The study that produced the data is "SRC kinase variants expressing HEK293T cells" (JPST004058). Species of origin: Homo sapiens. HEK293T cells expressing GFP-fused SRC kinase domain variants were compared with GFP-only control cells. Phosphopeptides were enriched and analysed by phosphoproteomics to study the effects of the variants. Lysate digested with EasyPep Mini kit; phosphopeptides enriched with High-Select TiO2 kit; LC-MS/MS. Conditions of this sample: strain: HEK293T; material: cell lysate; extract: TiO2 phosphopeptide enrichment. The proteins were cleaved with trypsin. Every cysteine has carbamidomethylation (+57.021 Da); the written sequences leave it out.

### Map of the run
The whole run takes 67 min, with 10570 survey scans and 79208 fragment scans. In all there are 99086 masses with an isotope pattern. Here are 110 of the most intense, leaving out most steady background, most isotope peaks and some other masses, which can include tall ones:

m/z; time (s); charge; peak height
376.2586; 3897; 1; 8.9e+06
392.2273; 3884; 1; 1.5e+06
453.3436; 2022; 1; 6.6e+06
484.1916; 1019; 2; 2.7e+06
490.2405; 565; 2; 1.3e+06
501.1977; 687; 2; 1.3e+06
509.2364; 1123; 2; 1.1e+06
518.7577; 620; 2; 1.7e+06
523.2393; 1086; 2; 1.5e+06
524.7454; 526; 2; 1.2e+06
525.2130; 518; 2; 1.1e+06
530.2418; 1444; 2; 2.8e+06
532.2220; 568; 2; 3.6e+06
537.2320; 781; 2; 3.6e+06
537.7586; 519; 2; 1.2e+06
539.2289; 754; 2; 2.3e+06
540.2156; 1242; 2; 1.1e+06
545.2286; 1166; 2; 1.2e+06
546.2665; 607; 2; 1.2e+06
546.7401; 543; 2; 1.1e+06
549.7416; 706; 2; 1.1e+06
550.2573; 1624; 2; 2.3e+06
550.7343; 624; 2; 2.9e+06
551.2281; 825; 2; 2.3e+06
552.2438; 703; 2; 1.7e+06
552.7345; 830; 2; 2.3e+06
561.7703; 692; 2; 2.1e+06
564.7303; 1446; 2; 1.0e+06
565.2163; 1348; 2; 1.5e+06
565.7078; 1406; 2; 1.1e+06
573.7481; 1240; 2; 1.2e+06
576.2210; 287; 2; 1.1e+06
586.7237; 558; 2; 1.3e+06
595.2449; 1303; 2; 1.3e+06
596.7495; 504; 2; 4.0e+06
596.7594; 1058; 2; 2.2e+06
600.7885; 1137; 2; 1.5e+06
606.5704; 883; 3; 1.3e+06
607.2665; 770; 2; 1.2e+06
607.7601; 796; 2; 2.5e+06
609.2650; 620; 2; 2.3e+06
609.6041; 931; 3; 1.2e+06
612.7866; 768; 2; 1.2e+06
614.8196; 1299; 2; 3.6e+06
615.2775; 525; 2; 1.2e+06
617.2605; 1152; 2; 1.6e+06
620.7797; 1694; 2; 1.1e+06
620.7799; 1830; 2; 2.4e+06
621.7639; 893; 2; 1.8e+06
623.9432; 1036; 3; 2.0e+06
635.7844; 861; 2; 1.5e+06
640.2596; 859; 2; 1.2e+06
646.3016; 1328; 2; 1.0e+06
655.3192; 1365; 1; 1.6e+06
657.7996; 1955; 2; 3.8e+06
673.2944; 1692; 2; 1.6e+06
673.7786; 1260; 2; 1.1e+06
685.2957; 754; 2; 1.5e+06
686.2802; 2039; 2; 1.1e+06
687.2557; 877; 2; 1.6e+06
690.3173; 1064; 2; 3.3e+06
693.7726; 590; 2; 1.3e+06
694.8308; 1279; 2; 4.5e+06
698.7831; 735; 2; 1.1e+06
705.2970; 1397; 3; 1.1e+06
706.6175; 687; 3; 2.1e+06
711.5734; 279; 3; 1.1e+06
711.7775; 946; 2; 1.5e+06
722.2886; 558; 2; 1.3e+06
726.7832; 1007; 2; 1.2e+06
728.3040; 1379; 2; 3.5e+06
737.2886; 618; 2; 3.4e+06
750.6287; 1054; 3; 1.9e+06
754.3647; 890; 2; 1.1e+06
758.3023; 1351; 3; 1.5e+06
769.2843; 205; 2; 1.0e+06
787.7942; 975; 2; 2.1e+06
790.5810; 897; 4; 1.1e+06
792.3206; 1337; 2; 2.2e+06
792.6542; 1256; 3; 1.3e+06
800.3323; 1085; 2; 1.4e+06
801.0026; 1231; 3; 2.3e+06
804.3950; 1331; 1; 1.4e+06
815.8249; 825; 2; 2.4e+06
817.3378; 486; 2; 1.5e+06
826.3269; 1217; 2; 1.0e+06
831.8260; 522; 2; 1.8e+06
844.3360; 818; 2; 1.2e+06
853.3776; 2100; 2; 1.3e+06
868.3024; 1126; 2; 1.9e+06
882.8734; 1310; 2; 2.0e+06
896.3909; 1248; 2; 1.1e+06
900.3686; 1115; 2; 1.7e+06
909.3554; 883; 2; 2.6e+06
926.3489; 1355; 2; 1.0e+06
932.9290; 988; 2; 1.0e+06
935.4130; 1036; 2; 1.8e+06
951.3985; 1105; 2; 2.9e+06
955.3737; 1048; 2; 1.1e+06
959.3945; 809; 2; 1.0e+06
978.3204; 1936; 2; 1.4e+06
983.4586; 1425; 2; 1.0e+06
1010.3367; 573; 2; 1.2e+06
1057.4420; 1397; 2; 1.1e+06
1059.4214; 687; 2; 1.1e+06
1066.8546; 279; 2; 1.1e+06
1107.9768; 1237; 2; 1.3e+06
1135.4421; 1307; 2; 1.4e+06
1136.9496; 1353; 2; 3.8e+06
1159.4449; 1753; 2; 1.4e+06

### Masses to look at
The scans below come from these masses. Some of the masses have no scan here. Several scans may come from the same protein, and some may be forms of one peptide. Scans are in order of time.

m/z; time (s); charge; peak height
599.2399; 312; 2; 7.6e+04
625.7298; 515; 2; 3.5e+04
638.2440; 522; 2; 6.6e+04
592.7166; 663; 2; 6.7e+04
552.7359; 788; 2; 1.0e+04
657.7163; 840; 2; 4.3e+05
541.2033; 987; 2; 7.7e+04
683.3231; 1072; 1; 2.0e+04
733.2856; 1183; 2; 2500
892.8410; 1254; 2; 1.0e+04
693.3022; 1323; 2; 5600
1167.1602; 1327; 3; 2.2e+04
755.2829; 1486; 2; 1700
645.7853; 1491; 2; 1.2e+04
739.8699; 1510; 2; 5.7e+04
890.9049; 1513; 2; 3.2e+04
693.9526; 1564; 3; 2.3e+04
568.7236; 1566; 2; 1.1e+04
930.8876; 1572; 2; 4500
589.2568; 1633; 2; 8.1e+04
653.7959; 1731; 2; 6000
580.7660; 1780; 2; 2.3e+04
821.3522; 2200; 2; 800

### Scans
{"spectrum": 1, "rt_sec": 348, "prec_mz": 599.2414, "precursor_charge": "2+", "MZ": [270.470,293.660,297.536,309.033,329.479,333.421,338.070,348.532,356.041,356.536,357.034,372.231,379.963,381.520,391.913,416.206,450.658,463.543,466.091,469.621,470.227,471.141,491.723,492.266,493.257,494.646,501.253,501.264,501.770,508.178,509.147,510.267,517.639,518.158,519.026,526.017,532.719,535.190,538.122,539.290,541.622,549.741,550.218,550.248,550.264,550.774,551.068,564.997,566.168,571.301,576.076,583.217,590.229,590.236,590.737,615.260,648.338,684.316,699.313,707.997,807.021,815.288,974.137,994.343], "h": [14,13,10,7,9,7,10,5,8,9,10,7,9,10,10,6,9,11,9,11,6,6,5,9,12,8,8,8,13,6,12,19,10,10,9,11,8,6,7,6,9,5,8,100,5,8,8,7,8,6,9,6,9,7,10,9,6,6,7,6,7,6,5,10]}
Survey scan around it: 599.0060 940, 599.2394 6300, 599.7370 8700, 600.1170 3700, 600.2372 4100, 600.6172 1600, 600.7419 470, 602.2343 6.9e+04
Candidate sequences:
1. KRSY(+79.97)S(+79.97)PDGK 0.90
2. KRS(+79.97)YS(+79.97)PDGK 0.05
From: Matrin-3 (MATR3, P43243)
Fragment matches under the best match:
- p-98^2+, 550.248
- p-17^2+, 590.737
- b7, 994.343
- b4, 615.260
- p-18^2+, 590.236
- b3, 372.231
- y8^2+, 535.190
- y7-98, 815.288
- y5, 583.217
- y4, 416.206

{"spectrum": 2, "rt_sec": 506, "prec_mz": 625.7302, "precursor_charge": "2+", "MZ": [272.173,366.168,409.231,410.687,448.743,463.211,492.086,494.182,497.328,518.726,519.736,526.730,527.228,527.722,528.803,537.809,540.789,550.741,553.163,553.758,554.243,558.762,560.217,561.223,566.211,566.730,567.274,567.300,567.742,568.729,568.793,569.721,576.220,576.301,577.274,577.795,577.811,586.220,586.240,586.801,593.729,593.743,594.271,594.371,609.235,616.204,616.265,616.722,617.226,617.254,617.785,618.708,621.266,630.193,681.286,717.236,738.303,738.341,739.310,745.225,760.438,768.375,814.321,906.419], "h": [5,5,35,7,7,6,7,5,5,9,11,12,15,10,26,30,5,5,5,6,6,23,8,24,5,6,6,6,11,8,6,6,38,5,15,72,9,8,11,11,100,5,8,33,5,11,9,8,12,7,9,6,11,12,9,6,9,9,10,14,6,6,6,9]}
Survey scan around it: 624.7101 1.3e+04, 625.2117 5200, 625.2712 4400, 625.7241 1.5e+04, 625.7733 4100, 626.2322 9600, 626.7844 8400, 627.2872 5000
Candidate sequences:
1. RDY(+79.97)DDM(+15.99)SPR 0.90
From: Heterogeneous nuclear ribonucleoprotein K (HNRNPK, P61978)
Fragment matches:
- p-64^2+, 593.729
- b5, 745.225
- p-17^2+, 617.226
- b4, 630.193
- y5, 621.266
- p-18^2+, 616.722
- y2, 272.173

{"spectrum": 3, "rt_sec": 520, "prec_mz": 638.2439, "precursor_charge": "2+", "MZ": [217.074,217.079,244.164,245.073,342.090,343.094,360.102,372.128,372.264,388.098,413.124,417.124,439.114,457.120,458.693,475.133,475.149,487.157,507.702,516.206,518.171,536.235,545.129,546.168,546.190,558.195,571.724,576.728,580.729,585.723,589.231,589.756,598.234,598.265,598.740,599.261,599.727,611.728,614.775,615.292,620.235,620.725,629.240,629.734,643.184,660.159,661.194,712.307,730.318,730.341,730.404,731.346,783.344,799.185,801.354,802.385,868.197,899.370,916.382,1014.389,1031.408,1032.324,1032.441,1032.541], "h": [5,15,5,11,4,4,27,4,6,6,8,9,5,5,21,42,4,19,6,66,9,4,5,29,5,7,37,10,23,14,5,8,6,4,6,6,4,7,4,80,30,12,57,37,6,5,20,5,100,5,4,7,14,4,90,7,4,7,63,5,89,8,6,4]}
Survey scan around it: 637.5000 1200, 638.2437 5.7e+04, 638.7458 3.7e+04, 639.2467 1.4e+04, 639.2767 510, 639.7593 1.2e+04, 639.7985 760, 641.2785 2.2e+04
Candidate sequences:
1. DEDDADY(+79.97)KPK 0.99
From: DNA topoisomerase 1 (TOP1, P11387)
Fragment matches:
- y5, 730.318
- y6, 801.354
- y8, 1031.408
- y4, 615.292
- y8^2+, 516.206
- y7, 916.382
- p-18^2+, 629.240
- b4, 475.133
- y9-18^2+, 571.724
- p-17^2+, 629.734
- b5, 546.168
- b3, 360.102
- y9^2+, 580.729
- y7^2+, 458.693
- b6, 661.194
- int(DY(+79.97)K), 487.157
- a2, 217.079
- y6-18, 783.344
- b2, 245.073
- a5, 518.171
- int(DDAD), 417.124
- b8, 1032.324
- y7-17, 899.370
- int(ADY(+79.97)K), 558.195
- y8-17^2+, 507.702
- y3, 372.264
- b6-18, 643.184
- y8-17, 1014.389
- y2, 244.164
- b4-18, 457.120
- int(DADY(+79.97)), 545.129
- y5-18, 712.307
- y4-17, 598.265
- b3-18, 342.090

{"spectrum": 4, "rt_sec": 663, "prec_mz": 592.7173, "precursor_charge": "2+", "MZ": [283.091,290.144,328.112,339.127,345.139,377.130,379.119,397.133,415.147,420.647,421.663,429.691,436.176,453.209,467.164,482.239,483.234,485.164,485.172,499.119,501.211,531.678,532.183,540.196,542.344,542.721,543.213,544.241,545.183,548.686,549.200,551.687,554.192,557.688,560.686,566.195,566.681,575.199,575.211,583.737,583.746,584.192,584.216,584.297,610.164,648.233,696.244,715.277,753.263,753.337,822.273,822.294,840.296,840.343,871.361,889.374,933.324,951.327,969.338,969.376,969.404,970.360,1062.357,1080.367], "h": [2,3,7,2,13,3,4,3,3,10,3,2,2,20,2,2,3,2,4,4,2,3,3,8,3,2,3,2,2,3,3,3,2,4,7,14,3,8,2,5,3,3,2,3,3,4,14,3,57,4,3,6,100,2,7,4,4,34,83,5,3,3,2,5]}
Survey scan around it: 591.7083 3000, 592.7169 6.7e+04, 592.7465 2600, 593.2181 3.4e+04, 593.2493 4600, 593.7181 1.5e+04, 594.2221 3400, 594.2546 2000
Candidate sequences:
1. SQESGY(+79.97)YDR 0.98
From: Matrin-3 (MATR3, P43243)
Fragment matches:
- y6, 840.296
- y7, 969.338
- y5, 753.263
- y7-18, 951.327
- y3, 453.209
- y4, 696.244
- b3, 345.139
- y6^2+, 420.647
- y8-18^2+, 540.196
- b3-17, 328.112
- y8-17, 1080.367
- y7^2+, 485.172
- y8^2+, 549.200
- y6-18, 822.273
- p-17^2+, 584.192
- b4-17, 415.147
- y2, 290.144
- y5^2+, 377.130
- y3-17, 436.176

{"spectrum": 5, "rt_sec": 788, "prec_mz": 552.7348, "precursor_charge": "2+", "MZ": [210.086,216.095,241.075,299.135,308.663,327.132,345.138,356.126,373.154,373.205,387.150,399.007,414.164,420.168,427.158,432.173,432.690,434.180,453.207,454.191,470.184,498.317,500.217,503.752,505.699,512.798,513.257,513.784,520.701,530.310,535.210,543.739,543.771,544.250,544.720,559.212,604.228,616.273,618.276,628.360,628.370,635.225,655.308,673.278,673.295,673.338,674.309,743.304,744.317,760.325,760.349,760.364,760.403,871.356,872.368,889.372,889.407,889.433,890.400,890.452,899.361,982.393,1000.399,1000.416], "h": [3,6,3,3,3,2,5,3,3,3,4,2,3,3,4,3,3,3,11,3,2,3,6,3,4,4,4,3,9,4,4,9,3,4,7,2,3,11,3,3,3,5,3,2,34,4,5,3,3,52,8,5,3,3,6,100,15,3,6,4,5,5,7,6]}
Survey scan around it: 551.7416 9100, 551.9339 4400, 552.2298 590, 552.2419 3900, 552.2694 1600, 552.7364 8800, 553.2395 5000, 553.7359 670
Relative to scan 4, this peptide measures about 79.97 Da lighter. Shared peaks include scan 4's b3 and y3. Moved by the same mass: scan 4's y4 to 616.273, y5 to 673.295, y6 to 760.325, y7 to 889.372.
Candidate sequences:
1. SQESGYYDR 0.99
From: Matrin-3 (MATR3, P43243)
Fragment matches:
- y7, 889.372
- y6, 760.325
- y5, 673.295
- y3, 453.207
- y4, 616.273
- y8-17, 1000.399
- b2, 216.095
- y8-18^2+, 500.217
- b3, 345.138
- b6-17, 635.225
- y7-18, 871.356
- b4, 432.173
- y6-17, 743.304
- b4-18, 414.164
- b3-18, 327.132

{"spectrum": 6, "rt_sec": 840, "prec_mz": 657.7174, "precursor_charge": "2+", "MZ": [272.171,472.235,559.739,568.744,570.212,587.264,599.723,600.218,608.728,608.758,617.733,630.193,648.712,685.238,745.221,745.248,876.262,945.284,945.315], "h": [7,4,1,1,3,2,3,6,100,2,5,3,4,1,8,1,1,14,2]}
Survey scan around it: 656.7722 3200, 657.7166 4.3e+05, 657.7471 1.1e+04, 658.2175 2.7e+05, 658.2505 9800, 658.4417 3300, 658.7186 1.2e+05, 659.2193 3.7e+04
Compared with scan 2, the neutral mass is about 63.97 Da heavier. The peaks in common include that scan's b4, b5 and y2. Moved by the same mass: scan 2's y5 to 685.238.
Candidate sequences:
1. RDY(+79.97)DDMS(+79.97)PR 0.99
From: Heterogeneous nuclear ribonucleoprotein K (HNRNPK, P61978)
Fragment matches:
- p-98^2+, 608.728
- b7-98, 945.284
- b5, 745.221
- y2, 272.171
- y4-98, 472.235
- p-18^2+, 648.712
- y4, 570.212
- b4, 630.193
- y7-98, 945.315
- y5-98, 587.264
- y5, 685.238
- b6, 876.262

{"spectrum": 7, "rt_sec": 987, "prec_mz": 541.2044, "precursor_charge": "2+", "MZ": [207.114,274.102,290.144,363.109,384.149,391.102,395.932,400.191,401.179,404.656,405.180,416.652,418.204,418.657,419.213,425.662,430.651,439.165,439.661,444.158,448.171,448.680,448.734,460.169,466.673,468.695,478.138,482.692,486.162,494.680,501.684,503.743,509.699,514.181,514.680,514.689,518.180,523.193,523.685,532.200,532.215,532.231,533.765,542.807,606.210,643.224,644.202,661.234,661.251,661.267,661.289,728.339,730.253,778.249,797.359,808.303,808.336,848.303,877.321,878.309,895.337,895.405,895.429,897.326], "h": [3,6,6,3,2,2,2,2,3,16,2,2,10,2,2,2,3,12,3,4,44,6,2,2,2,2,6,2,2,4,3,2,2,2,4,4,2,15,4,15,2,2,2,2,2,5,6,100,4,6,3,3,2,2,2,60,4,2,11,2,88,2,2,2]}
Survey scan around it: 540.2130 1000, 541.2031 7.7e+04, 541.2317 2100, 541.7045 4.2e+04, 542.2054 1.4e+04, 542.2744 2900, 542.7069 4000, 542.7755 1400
Candidate sequences:
1. GESFY(+79.97)QDR 0.99
From: Arginine--tRNA ligase, cytoplasmic (RARS1, P54136)
Fragment matches:
- y4, 661.234
- y6, 895.337
- y5, 808.303
- y6^2+, 448.171
- y5^2+, 404.656
- p-18^2+, 532.200
- y6-18^2+, 439.165
- y6-18, 877.321
- y3, 418.204
- int(SFY(+79.97)), 478.138
- y4-17, 644.202
- y2, 290.144
- b3, 274.102
- y4-18, 643.224
- y6-17^2+, 439.661
- int(FY(+79.97)-28), 363.109
- y3-17, 401.179
- int(FY(+79.97)), 391.102
- y3-18, 400.191
- y6-17, 878.309

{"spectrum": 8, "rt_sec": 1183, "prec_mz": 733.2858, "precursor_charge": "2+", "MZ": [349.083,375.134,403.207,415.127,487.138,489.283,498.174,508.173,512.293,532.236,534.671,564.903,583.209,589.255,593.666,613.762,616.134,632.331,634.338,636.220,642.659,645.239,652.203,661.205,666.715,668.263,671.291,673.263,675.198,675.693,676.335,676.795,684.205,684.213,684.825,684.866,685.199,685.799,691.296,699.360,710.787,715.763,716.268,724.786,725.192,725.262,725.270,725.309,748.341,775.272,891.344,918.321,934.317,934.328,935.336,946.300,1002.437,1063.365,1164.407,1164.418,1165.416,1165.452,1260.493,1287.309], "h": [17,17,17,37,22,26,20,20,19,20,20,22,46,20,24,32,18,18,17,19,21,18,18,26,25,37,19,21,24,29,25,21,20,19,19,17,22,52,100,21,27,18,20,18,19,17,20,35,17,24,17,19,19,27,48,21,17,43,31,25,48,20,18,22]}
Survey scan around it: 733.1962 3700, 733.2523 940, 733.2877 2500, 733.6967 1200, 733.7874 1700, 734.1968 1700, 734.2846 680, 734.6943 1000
Candidate sequences:
1. MGITEY(+79.97)NNQCR 0.90
From: Isoleucine--tRNA ligase, cytoplasmic (IARS1, P41252)
Fragment matches:
- y5, 691.296
- y7, 1063.365
- y6, 934.328
- y8, 1164.418
- b6, 775.272
- b5, 532.236
- y9-17, 1260.493
- b4, 403.207

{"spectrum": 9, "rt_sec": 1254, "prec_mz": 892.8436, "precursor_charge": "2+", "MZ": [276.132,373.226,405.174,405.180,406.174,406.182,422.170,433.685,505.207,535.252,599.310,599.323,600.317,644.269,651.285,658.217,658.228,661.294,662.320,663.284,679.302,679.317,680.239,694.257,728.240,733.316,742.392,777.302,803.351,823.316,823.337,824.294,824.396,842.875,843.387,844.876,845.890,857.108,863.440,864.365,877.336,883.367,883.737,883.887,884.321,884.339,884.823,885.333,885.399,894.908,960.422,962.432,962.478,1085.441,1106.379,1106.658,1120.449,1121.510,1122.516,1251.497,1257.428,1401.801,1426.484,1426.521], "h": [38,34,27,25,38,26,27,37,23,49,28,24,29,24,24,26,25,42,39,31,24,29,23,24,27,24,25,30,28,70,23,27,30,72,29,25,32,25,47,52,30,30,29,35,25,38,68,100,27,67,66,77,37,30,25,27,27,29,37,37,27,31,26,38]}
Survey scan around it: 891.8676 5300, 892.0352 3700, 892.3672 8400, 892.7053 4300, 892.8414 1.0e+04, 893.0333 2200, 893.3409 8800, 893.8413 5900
Candidate sequences:
1. KTENGMY(+79.97)ACDLCDK 0.90
From: Zinc finger E-box-binding homeobox 1 (ZEB1, P37275)
Fragment matches:
- y4, 535.252
- b6, 661.294
- y3, 422.170
- y11, 1426.484
- p-17^2+, 884.321
- y8-18, 1106.379
- b6-17, 644.269

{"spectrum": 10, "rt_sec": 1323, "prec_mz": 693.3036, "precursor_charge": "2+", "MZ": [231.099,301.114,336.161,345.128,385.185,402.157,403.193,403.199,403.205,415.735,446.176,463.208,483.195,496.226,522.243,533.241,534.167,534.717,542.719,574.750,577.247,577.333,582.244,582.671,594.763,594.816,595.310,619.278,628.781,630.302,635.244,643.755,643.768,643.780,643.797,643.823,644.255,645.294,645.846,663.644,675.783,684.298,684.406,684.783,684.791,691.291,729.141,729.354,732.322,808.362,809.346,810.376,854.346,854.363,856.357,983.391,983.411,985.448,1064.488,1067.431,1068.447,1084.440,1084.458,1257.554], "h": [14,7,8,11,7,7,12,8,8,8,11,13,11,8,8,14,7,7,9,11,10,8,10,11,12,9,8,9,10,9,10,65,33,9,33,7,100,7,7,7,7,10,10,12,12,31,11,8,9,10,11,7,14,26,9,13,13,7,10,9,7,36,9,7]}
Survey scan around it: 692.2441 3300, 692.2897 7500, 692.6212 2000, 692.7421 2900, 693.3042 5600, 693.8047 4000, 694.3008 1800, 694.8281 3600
Against scan 8, this peptide measures about 79.96 Da lighter. The peaks in common include that scan's b4 and y5. Moved by the same mass: that scan's y6 to 854.346, y7 to 983.391, y8 to 1084.440.
Candidate sequences:
1. MGITEYNNQCR 0.99
From: Isoleucine--tRNA ligase, cytoplasmic (IARS1, P41252)
Fragment matches:
- y8, 1084.440
- y5, 691.291
- y6, 854.346
- y7, 983.391
- y3, 463.208
- p-17^2+, 684.783
- y3-17, 446.176
- y7-18^2+, 483.195
- b7, 809.346
- p-18^2+, 684.298
- y4, 577.247
- y8^2+, 542.719
- b4, 403.199
- b4-18, 385.185

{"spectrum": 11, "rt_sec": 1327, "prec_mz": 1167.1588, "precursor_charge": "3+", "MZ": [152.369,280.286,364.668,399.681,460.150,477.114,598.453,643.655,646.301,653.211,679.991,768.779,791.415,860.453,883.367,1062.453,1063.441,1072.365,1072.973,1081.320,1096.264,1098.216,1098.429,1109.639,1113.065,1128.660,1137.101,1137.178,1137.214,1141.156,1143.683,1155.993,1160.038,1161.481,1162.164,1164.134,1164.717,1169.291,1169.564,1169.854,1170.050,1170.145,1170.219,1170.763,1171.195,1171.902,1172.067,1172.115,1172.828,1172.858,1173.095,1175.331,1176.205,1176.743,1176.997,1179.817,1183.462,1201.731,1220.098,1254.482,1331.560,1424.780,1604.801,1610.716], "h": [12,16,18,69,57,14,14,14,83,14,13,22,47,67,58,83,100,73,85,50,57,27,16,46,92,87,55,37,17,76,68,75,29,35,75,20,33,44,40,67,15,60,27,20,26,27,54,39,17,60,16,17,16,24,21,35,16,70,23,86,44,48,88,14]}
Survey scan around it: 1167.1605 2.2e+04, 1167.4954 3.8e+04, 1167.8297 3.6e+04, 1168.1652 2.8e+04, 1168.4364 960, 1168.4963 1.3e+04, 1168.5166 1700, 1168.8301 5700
Candidate sequences: unassigned

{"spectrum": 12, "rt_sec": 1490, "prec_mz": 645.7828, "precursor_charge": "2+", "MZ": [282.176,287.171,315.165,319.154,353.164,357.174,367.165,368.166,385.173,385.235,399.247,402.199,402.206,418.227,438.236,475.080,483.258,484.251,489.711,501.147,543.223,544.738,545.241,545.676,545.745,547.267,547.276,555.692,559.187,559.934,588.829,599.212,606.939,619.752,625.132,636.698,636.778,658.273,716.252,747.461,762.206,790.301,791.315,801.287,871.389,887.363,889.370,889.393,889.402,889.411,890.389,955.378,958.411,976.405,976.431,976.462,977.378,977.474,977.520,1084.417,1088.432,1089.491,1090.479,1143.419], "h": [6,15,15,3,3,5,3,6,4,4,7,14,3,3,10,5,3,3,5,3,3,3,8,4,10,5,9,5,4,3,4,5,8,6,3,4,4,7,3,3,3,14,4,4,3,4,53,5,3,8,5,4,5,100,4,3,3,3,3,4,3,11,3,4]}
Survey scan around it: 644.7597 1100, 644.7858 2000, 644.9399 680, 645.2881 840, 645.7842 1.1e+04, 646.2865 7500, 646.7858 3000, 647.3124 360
Candidate sequences:
1. SNISVY(+79.97)EVDGK 0.99
From: Histone acetyltransferase KAT8 (KAT8, Q9H7Z6)
Fragment matches:
- y8, 976.405
- y7, 889.370
- b3, 315.165
- a3, 287.171
- y6, 790.301
- b4, 402.199
- y9, 1089.491
- y9^2+ isotope, 545.745
- y5, 547.276
- y9^2+, 545.241
- b4-17, 385.173
- p-18^2+, 636.778
- b8-17, 955.378
- b5-18, 483.258
- int(ISVY(+79.97)), 543.223
- y4, 418.227

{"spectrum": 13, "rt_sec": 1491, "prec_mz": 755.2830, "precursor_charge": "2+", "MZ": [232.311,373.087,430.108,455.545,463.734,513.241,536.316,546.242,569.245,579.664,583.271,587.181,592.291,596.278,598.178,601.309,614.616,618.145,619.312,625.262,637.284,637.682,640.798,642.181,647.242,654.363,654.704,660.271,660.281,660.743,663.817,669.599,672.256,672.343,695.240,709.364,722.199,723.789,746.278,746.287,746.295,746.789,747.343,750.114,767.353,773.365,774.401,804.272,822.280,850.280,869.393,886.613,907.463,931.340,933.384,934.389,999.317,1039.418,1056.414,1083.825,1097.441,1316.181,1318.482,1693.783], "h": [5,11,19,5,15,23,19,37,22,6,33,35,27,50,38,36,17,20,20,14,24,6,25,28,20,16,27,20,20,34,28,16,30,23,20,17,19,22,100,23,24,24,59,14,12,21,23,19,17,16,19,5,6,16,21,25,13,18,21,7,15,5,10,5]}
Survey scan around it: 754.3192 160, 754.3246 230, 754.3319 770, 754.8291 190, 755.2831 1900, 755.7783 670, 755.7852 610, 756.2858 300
Candidate sequences:
1. EY(+79.97)GFCIM(+15.99)DNHK 0.99
From: DNA topoisomerase 1 (TOP1, P11387)
Fragment matches:
- p-18^2+, 746.278
- y5-64, 596.278
- y7 isotope, 934.389
- y4, 513.241
- y9^2+, 569.245
- y6, 773.365
- y7, 933.384
- y5, 660.281
- y7-64, 869.393
- b3, 430.108
- y6-64, 709.364
- b6, 850.280

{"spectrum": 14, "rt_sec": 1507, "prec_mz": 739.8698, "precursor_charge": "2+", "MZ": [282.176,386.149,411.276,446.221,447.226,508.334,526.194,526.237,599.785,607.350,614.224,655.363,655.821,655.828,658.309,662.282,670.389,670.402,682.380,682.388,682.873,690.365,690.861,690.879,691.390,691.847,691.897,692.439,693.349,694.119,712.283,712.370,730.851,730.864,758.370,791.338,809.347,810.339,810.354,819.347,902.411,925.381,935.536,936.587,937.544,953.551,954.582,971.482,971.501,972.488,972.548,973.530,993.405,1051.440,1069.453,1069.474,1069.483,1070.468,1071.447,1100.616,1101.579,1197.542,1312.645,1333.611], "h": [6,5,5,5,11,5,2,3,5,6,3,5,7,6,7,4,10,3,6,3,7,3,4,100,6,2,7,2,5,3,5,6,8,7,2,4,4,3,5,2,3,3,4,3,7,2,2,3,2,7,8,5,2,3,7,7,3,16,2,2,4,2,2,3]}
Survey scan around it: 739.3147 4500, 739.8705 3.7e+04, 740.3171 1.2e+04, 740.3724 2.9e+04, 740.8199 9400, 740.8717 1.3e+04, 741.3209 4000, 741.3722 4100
Candidate sequences:
1. APLKPYPVS(+79.97)PSDK 0.80
2. APLKPYPVSPS(+79.97)DK 0.15
From: Isoleucine--tRNA ligase, cytoplasmic (IARS1, P41252)
Fragment matches under the best match:
- p-98^2+, 690.879
- b6, 670.389
- p-18^2+, 730.864
- b12-17^2+, 658.309
- y9, 1069.453
- y11^2+, 655.821
- b3, 282.176
- y12-98^2+, 655.363
- y4, 446.221
- y6, 712.283
- y7-18, 791.338
- b9-98, 935.536
- y7, 809.347
- y9-98, 971.482
- y9-18, 1051.440
- y10, 1197.542

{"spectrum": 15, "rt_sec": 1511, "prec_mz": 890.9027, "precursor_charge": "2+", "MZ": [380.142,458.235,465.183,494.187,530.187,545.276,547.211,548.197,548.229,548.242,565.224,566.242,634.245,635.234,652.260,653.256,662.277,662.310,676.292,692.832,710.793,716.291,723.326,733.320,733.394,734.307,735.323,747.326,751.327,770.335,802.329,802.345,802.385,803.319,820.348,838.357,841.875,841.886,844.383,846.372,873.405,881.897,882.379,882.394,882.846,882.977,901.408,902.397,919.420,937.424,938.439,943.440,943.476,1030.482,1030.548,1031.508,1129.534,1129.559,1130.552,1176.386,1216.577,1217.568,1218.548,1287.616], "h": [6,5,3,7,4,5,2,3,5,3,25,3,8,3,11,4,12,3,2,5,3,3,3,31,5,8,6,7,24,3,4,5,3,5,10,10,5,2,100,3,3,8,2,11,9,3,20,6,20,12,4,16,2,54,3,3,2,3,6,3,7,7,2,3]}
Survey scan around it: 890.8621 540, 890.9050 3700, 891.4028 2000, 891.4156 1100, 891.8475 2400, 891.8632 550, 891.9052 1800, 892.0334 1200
Candidate sequences:
1. TDYNASVSVPDSSGPER 0.99
From: Heterogeneous nuclear ribonucleoprotein K (HNRNPK, P61978)
Fragment matches:
- y8, 844.383
- y10, 1030.482
- b7-18, 733.320
- b5, 565.224
- b7, 751.327
- b9-18, 919.420
- y9, 943.440
- b9, 937.424
- b6, 652.260
- p-17^2+, 882.394
- b8, 838.357
- b8-18, 820.348
- p-18^2+, 881.897
- b6-18, 634.245
- b7-17, 734.307
- y12, 1216.577
- y7, 747.326
- b4, 494.187
- b3, 380.142
- y14-17^2+, 692.832
- y5, 545.276
- y4, 458.235
- y11, 1129.559
- b5-17, 548.197
- b6-17, 635.234
- a7, 723.326
- y13, 1287.616
- b5-18, 547.211

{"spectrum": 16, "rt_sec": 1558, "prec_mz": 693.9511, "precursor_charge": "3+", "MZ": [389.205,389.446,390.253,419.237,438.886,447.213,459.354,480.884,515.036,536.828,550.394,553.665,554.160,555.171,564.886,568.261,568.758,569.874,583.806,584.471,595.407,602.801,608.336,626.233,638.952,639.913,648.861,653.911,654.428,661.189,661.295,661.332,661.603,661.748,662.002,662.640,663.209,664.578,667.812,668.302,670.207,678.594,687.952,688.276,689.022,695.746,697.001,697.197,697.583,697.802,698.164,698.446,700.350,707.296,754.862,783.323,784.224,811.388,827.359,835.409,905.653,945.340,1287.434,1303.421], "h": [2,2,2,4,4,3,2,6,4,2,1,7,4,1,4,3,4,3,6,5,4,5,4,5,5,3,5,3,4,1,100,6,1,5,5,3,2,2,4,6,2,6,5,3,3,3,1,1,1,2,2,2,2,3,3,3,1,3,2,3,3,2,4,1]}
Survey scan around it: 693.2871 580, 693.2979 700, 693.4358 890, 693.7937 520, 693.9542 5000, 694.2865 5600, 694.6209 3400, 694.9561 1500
Candidate sequences:
1. S(+79.97)RDDLYDQDDSRDFPR 0.70
2. SRDDLY(+79.97)DQDDSRDFPR 0.15
From: Lipolysis-stimulated lipoprotein receptor (LSR, Q86X29)
Fragment matches under the best match:
- p-98^3+, 661.295
- p-18^3+, 687.952
- y3, 419.237
- b4, 554.160
- y11^2+, 707.296
- p-17^3+, 688.276
- y9^2+, 568.261
- b11^2+, 695.746
- b7, 945.340
- y6^2+, 389.205

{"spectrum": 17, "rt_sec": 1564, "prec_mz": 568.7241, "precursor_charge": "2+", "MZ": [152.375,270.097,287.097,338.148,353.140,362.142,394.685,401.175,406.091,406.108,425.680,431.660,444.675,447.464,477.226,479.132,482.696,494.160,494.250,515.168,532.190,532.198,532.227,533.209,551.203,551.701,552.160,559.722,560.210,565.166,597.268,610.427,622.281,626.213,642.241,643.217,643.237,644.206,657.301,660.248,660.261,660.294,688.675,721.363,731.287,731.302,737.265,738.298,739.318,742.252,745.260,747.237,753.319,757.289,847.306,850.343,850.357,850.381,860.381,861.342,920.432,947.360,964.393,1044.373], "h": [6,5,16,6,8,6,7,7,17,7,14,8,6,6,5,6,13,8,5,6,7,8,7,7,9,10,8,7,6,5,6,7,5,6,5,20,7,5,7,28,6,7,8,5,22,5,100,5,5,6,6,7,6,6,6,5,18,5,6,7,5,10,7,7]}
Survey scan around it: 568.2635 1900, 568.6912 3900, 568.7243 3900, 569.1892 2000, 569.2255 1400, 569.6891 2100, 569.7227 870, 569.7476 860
Candidate sequences: unidentified

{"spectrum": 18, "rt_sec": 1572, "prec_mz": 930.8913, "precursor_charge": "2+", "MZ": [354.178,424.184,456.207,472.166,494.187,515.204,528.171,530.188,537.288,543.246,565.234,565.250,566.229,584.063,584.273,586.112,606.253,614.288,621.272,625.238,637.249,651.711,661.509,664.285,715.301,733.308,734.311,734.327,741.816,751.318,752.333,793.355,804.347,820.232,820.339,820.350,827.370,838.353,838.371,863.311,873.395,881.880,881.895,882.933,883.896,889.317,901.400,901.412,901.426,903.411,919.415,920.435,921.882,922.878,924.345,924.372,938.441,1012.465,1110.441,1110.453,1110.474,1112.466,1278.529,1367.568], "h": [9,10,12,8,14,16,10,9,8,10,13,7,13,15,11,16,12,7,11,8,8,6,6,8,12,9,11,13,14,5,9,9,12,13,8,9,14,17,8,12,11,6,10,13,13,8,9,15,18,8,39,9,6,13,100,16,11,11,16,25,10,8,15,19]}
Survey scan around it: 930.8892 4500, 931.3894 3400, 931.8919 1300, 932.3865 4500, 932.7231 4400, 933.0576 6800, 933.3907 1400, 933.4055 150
Relative to scan 15, this peptide measures about 79.98 Da heavier. Recurring here: that scan's b4, b5, b7 and b8. Moved by the same mass: scan 15's y8 to 924.345, y10 to 1110.441, y13 to 1367.568.
Candidate sequences:
1. TDYNASVSVPDSS(+79.97)GPER 0.65
2. TDYNASVSVPDS(+79.97)SGPER 0.25
From: Heterogeneous nuclear ribonucleoprotein K (HNRNPK, P61978)
Fragment matches under the best match:
- y8, 924.345
- b9-18, 919.415
- y13, 1367.568
- b8, 838.353
- y10, 1110.441
- y12-18, 1278.529
- b4, 494.187
- b5, 565.234
- b7-17, 734.311
- y10-98, 1012.465
- p-98^2+, 881.895
- b7-18, 733.308
- b8-18, 820.350
- y5, 625.238
- y6-98, 614.288
- p-18^2+, 921.882
- b7, 751.318

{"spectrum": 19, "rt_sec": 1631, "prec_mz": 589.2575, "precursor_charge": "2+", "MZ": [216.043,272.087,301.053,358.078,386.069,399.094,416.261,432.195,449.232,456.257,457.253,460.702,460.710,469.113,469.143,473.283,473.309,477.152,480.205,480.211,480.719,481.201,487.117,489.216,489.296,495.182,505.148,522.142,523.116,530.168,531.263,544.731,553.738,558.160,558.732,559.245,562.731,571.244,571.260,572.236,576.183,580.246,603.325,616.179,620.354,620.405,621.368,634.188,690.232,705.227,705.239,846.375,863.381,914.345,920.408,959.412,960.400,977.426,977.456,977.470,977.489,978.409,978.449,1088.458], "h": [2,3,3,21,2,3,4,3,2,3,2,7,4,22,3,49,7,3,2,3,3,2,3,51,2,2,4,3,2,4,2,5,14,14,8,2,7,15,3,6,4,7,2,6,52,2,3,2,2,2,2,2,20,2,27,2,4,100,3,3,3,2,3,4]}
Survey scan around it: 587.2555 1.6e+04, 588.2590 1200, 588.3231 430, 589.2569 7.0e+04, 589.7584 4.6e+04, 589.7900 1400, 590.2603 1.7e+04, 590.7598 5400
Candidate sequences:
1. AEGGY(+79.97)FGQIR 0.99
From: THO complex subunit 2 (THOC2, Q8NI27)
Fragment matches:
- y8, 977.426
- y5, 620.354
- y8^2+, 489.216
- y4, 473.283
- y7, 920.408
- int(GGY(+79.97)), 358.078
- y6, 863.381
- y9^2+, 553.738
- b5, 558.160
- y7^2+, 460.702
- p-18^2+, 580.246
- y9-18^2+, 544.731
- y3, 416.261
- y9-18, 1088.458
- a5, 530.168
- int(Y(+79.97)FGQ), 576.183
- y8-17, 960.400
- int(GGY(+79.97)F), 505.148
- y6^2+, 432.195
- y4-17, 456.257
- y5-17, 603.325
- b6, 705.227
- imm. Y(ph), 216.043

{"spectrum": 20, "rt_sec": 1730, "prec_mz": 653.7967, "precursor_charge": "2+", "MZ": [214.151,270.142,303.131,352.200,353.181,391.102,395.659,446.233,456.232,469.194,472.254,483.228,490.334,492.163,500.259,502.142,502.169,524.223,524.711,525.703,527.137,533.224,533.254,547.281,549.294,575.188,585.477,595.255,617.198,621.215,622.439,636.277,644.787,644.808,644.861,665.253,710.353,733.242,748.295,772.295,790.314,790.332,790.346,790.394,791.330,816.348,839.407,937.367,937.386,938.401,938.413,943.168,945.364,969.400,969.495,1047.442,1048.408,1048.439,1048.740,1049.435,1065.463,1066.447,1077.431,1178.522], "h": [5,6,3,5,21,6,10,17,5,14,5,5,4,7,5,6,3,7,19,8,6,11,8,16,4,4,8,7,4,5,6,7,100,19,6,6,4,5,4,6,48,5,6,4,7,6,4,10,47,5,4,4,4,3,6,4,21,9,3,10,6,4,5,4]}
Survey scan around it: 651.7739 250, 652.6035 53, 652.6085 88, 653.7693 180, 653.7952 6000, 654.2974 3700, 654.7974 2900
Candidate sequences:
1. QLQFY(+79.97)TEAAR 0.99
From: Coiled-coil and C2 domain-containing protein 1A (CC2D1A, Q6P1N0)
Fragment matches:
- p-18^2+, 644.787
- y6, 790.314
- y7, 937.386
- b3-17, 353.181
- y8-17, 1048.408
- y8-17^2+, 524.711
- y4, 446.233
- y5, 547.281
- y7^2+, 469.194
- y8^2+, 533.224
- y6^2+, 395.659
- y8-18^2+, 524.223
- int(FY(+79.97)), 391.102
- y6-18, 772.295
- b3-18, 352.200
- a2, 214.151
- y9, 1178.522
- y8-18, 1047.442

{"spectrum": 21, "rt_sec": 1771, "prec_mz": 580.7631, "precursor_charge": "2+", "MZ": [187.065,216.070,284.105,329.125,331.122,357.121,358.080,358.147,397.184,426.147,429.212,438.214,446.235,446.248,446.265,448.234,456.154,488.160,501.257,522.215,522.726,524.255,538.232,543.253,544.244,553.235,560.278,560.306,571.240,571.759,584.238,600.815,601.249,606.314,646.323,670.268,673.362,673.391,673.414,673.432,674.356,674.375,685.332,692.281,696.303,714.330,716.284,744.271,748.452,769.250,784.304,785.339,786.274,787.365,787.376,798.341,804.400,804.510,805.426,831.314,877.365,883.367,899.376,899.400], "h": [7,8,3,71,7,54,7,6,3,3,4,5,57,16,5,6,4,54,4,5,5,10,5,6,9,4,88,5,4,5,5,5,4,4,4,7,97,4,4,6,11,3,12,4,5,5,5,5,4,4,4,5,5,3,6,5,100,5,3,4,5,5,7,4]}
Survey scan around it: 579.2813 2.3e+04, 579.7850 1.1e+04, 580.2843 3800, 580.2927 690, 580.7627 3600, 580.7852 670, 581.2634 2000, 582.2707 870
Candidate sequences:
1. Y(+79.97)IMLNPSSR 0.99
From: DNA topoisomerase 1 (TOP1, P11387)
Fragment matches:
- y7, 804.400
- y6, 673.362
- y5, 560.278
- a2, 329.125
- y4, 446.235
- b3, 488.160
- b2, 357.121
- b7, 899.376
- y7-17, 787.376
- y5-17, 543.253
- p-18^2+, 571.759
- y4-17, 429.212
- b4, 601.249

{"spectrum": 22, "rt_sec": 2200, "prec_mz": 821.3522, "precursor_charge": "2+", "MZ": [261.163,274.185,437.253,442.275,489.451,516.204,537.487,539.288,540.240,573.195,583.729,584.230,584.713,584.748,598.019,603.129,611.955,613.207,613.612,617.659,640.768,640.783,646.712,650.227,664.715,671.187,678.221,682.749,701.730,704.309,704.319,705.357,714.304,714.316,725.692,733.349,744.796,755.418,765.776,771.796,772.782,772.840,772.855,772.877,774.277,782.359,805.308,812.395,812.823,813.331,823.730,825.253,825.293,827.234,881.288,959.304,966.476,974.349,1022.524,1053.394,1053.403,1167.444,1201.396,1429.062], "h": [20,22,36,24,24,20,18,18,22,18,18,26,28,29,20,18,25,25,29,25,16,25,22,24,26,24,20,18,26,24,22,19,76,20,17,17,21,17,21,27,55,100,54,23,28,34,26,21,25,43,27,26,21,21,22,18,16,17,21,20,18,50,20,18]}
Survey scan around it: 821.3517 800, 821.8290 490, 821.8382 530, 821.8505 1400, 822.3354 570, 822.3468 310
Candidate sequences:
1. DVFLNGSY(+79.97)NDYVR 0.85
2. DVFLNGS(+79.97)YNDYVR 0.15
From: YTH domain-containing protein 1 (YTHDC1, Q96MU7)
Fragment matches under the best match:
- y11^2+, 714.304
- y9, 1167.444
- p-17^2+ isotope, 813.331
- y3, 437.253
- y9^2+, 584.230
- p-17^2+, 812.823
- y2, 274.185
- a7, 705.357
- y8, 1053.403
- b7, 733.349
- y10^2+, 640.768

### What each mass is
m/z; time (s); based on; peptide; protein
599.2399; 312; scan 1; KRSY(+79.97)S(+79.97)PDGK (site uncertain); MATR3
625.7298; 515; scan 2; RDY(+79.97)DDM(+15.99)SPR; HNRNPK
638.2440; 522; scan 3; DEDDADY(+79.97)KPK; TOP1
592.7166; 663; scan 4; SQESGY(+79.97)YDR; MATR3
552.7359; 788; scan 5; SQESGYYDR; MATR3
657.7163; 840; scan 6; RDY(+79.97)DDMS(+79.97)PR; HNRNPK
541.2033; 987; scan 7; GESFY(+79.97)QDR; RARS1
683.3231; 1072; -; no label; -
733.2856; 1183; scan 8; MGITEY(+79.97)NNQCR; IARS1
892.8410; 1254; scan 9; KTENGMY(+79.97)ACDLCDK; ZEB1
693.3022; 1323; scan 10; MGITEYNNQCR; IARS1
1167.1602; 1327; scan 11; no label; -
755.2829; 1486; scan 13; EY(+79.97)GFCIM(+15.99)DNHK; TOP1
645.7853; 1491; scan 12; SNISVY(+79.97)EVDGK; KAT8
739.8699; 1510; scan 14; APLKPYPVS(+79.97)PSDK (site uncertain); IARS1
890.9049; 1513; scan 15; TDYNASVSVPDSSGPER; HNRNPK
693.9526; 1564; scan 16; S(+79.97)RDDLYDQDDSRDFPR (site uncertain); LSR
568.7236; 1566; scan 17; no label; -
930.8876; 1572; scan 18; TDYNASVSVPDSS(+79.97)GPER (site uncertain); HNRNPK
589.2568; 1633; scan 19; AEGGY(+79.97)FGQIR; THOC2
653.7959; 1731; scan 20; QLQFY(+79.97)TEAAR; CC2D1A
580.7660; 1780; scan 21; Y(+79.97)IMLNPSSR; TOP1
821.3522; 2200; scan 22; DVFLNGSY(+79.97)NDYVR (site uncertain); YTHDC1

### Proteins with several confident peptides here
- Scans 1, 4 and 5: 2 peptides of Matrin-3 (MATR3, P43243). These scans cover residues 208-216 and 594-602 of its 847 residues.
- Scans 2, 6, 15 and 18: 2 peptides of Heterogeneous nuclear ribonucleoprotein K (HNRNPK, P61978). These scans cover residues 70-86 and 278-286 of its 463 residues.
- Scans 3, 13 and 21: 3 peptides of DNA topoisomerase 1 (TOP1, P11387). These scans cover residues 141-150, 337-347 and 426-434 of its 765 residues.
- Scans 8, 10 and 14: 2 peptides of Isoleucine--tRNA ligase, cytoplasmic (IARS1, P41252). These scans cover residues 111-121 and 1039-1051 of its 1262 residues.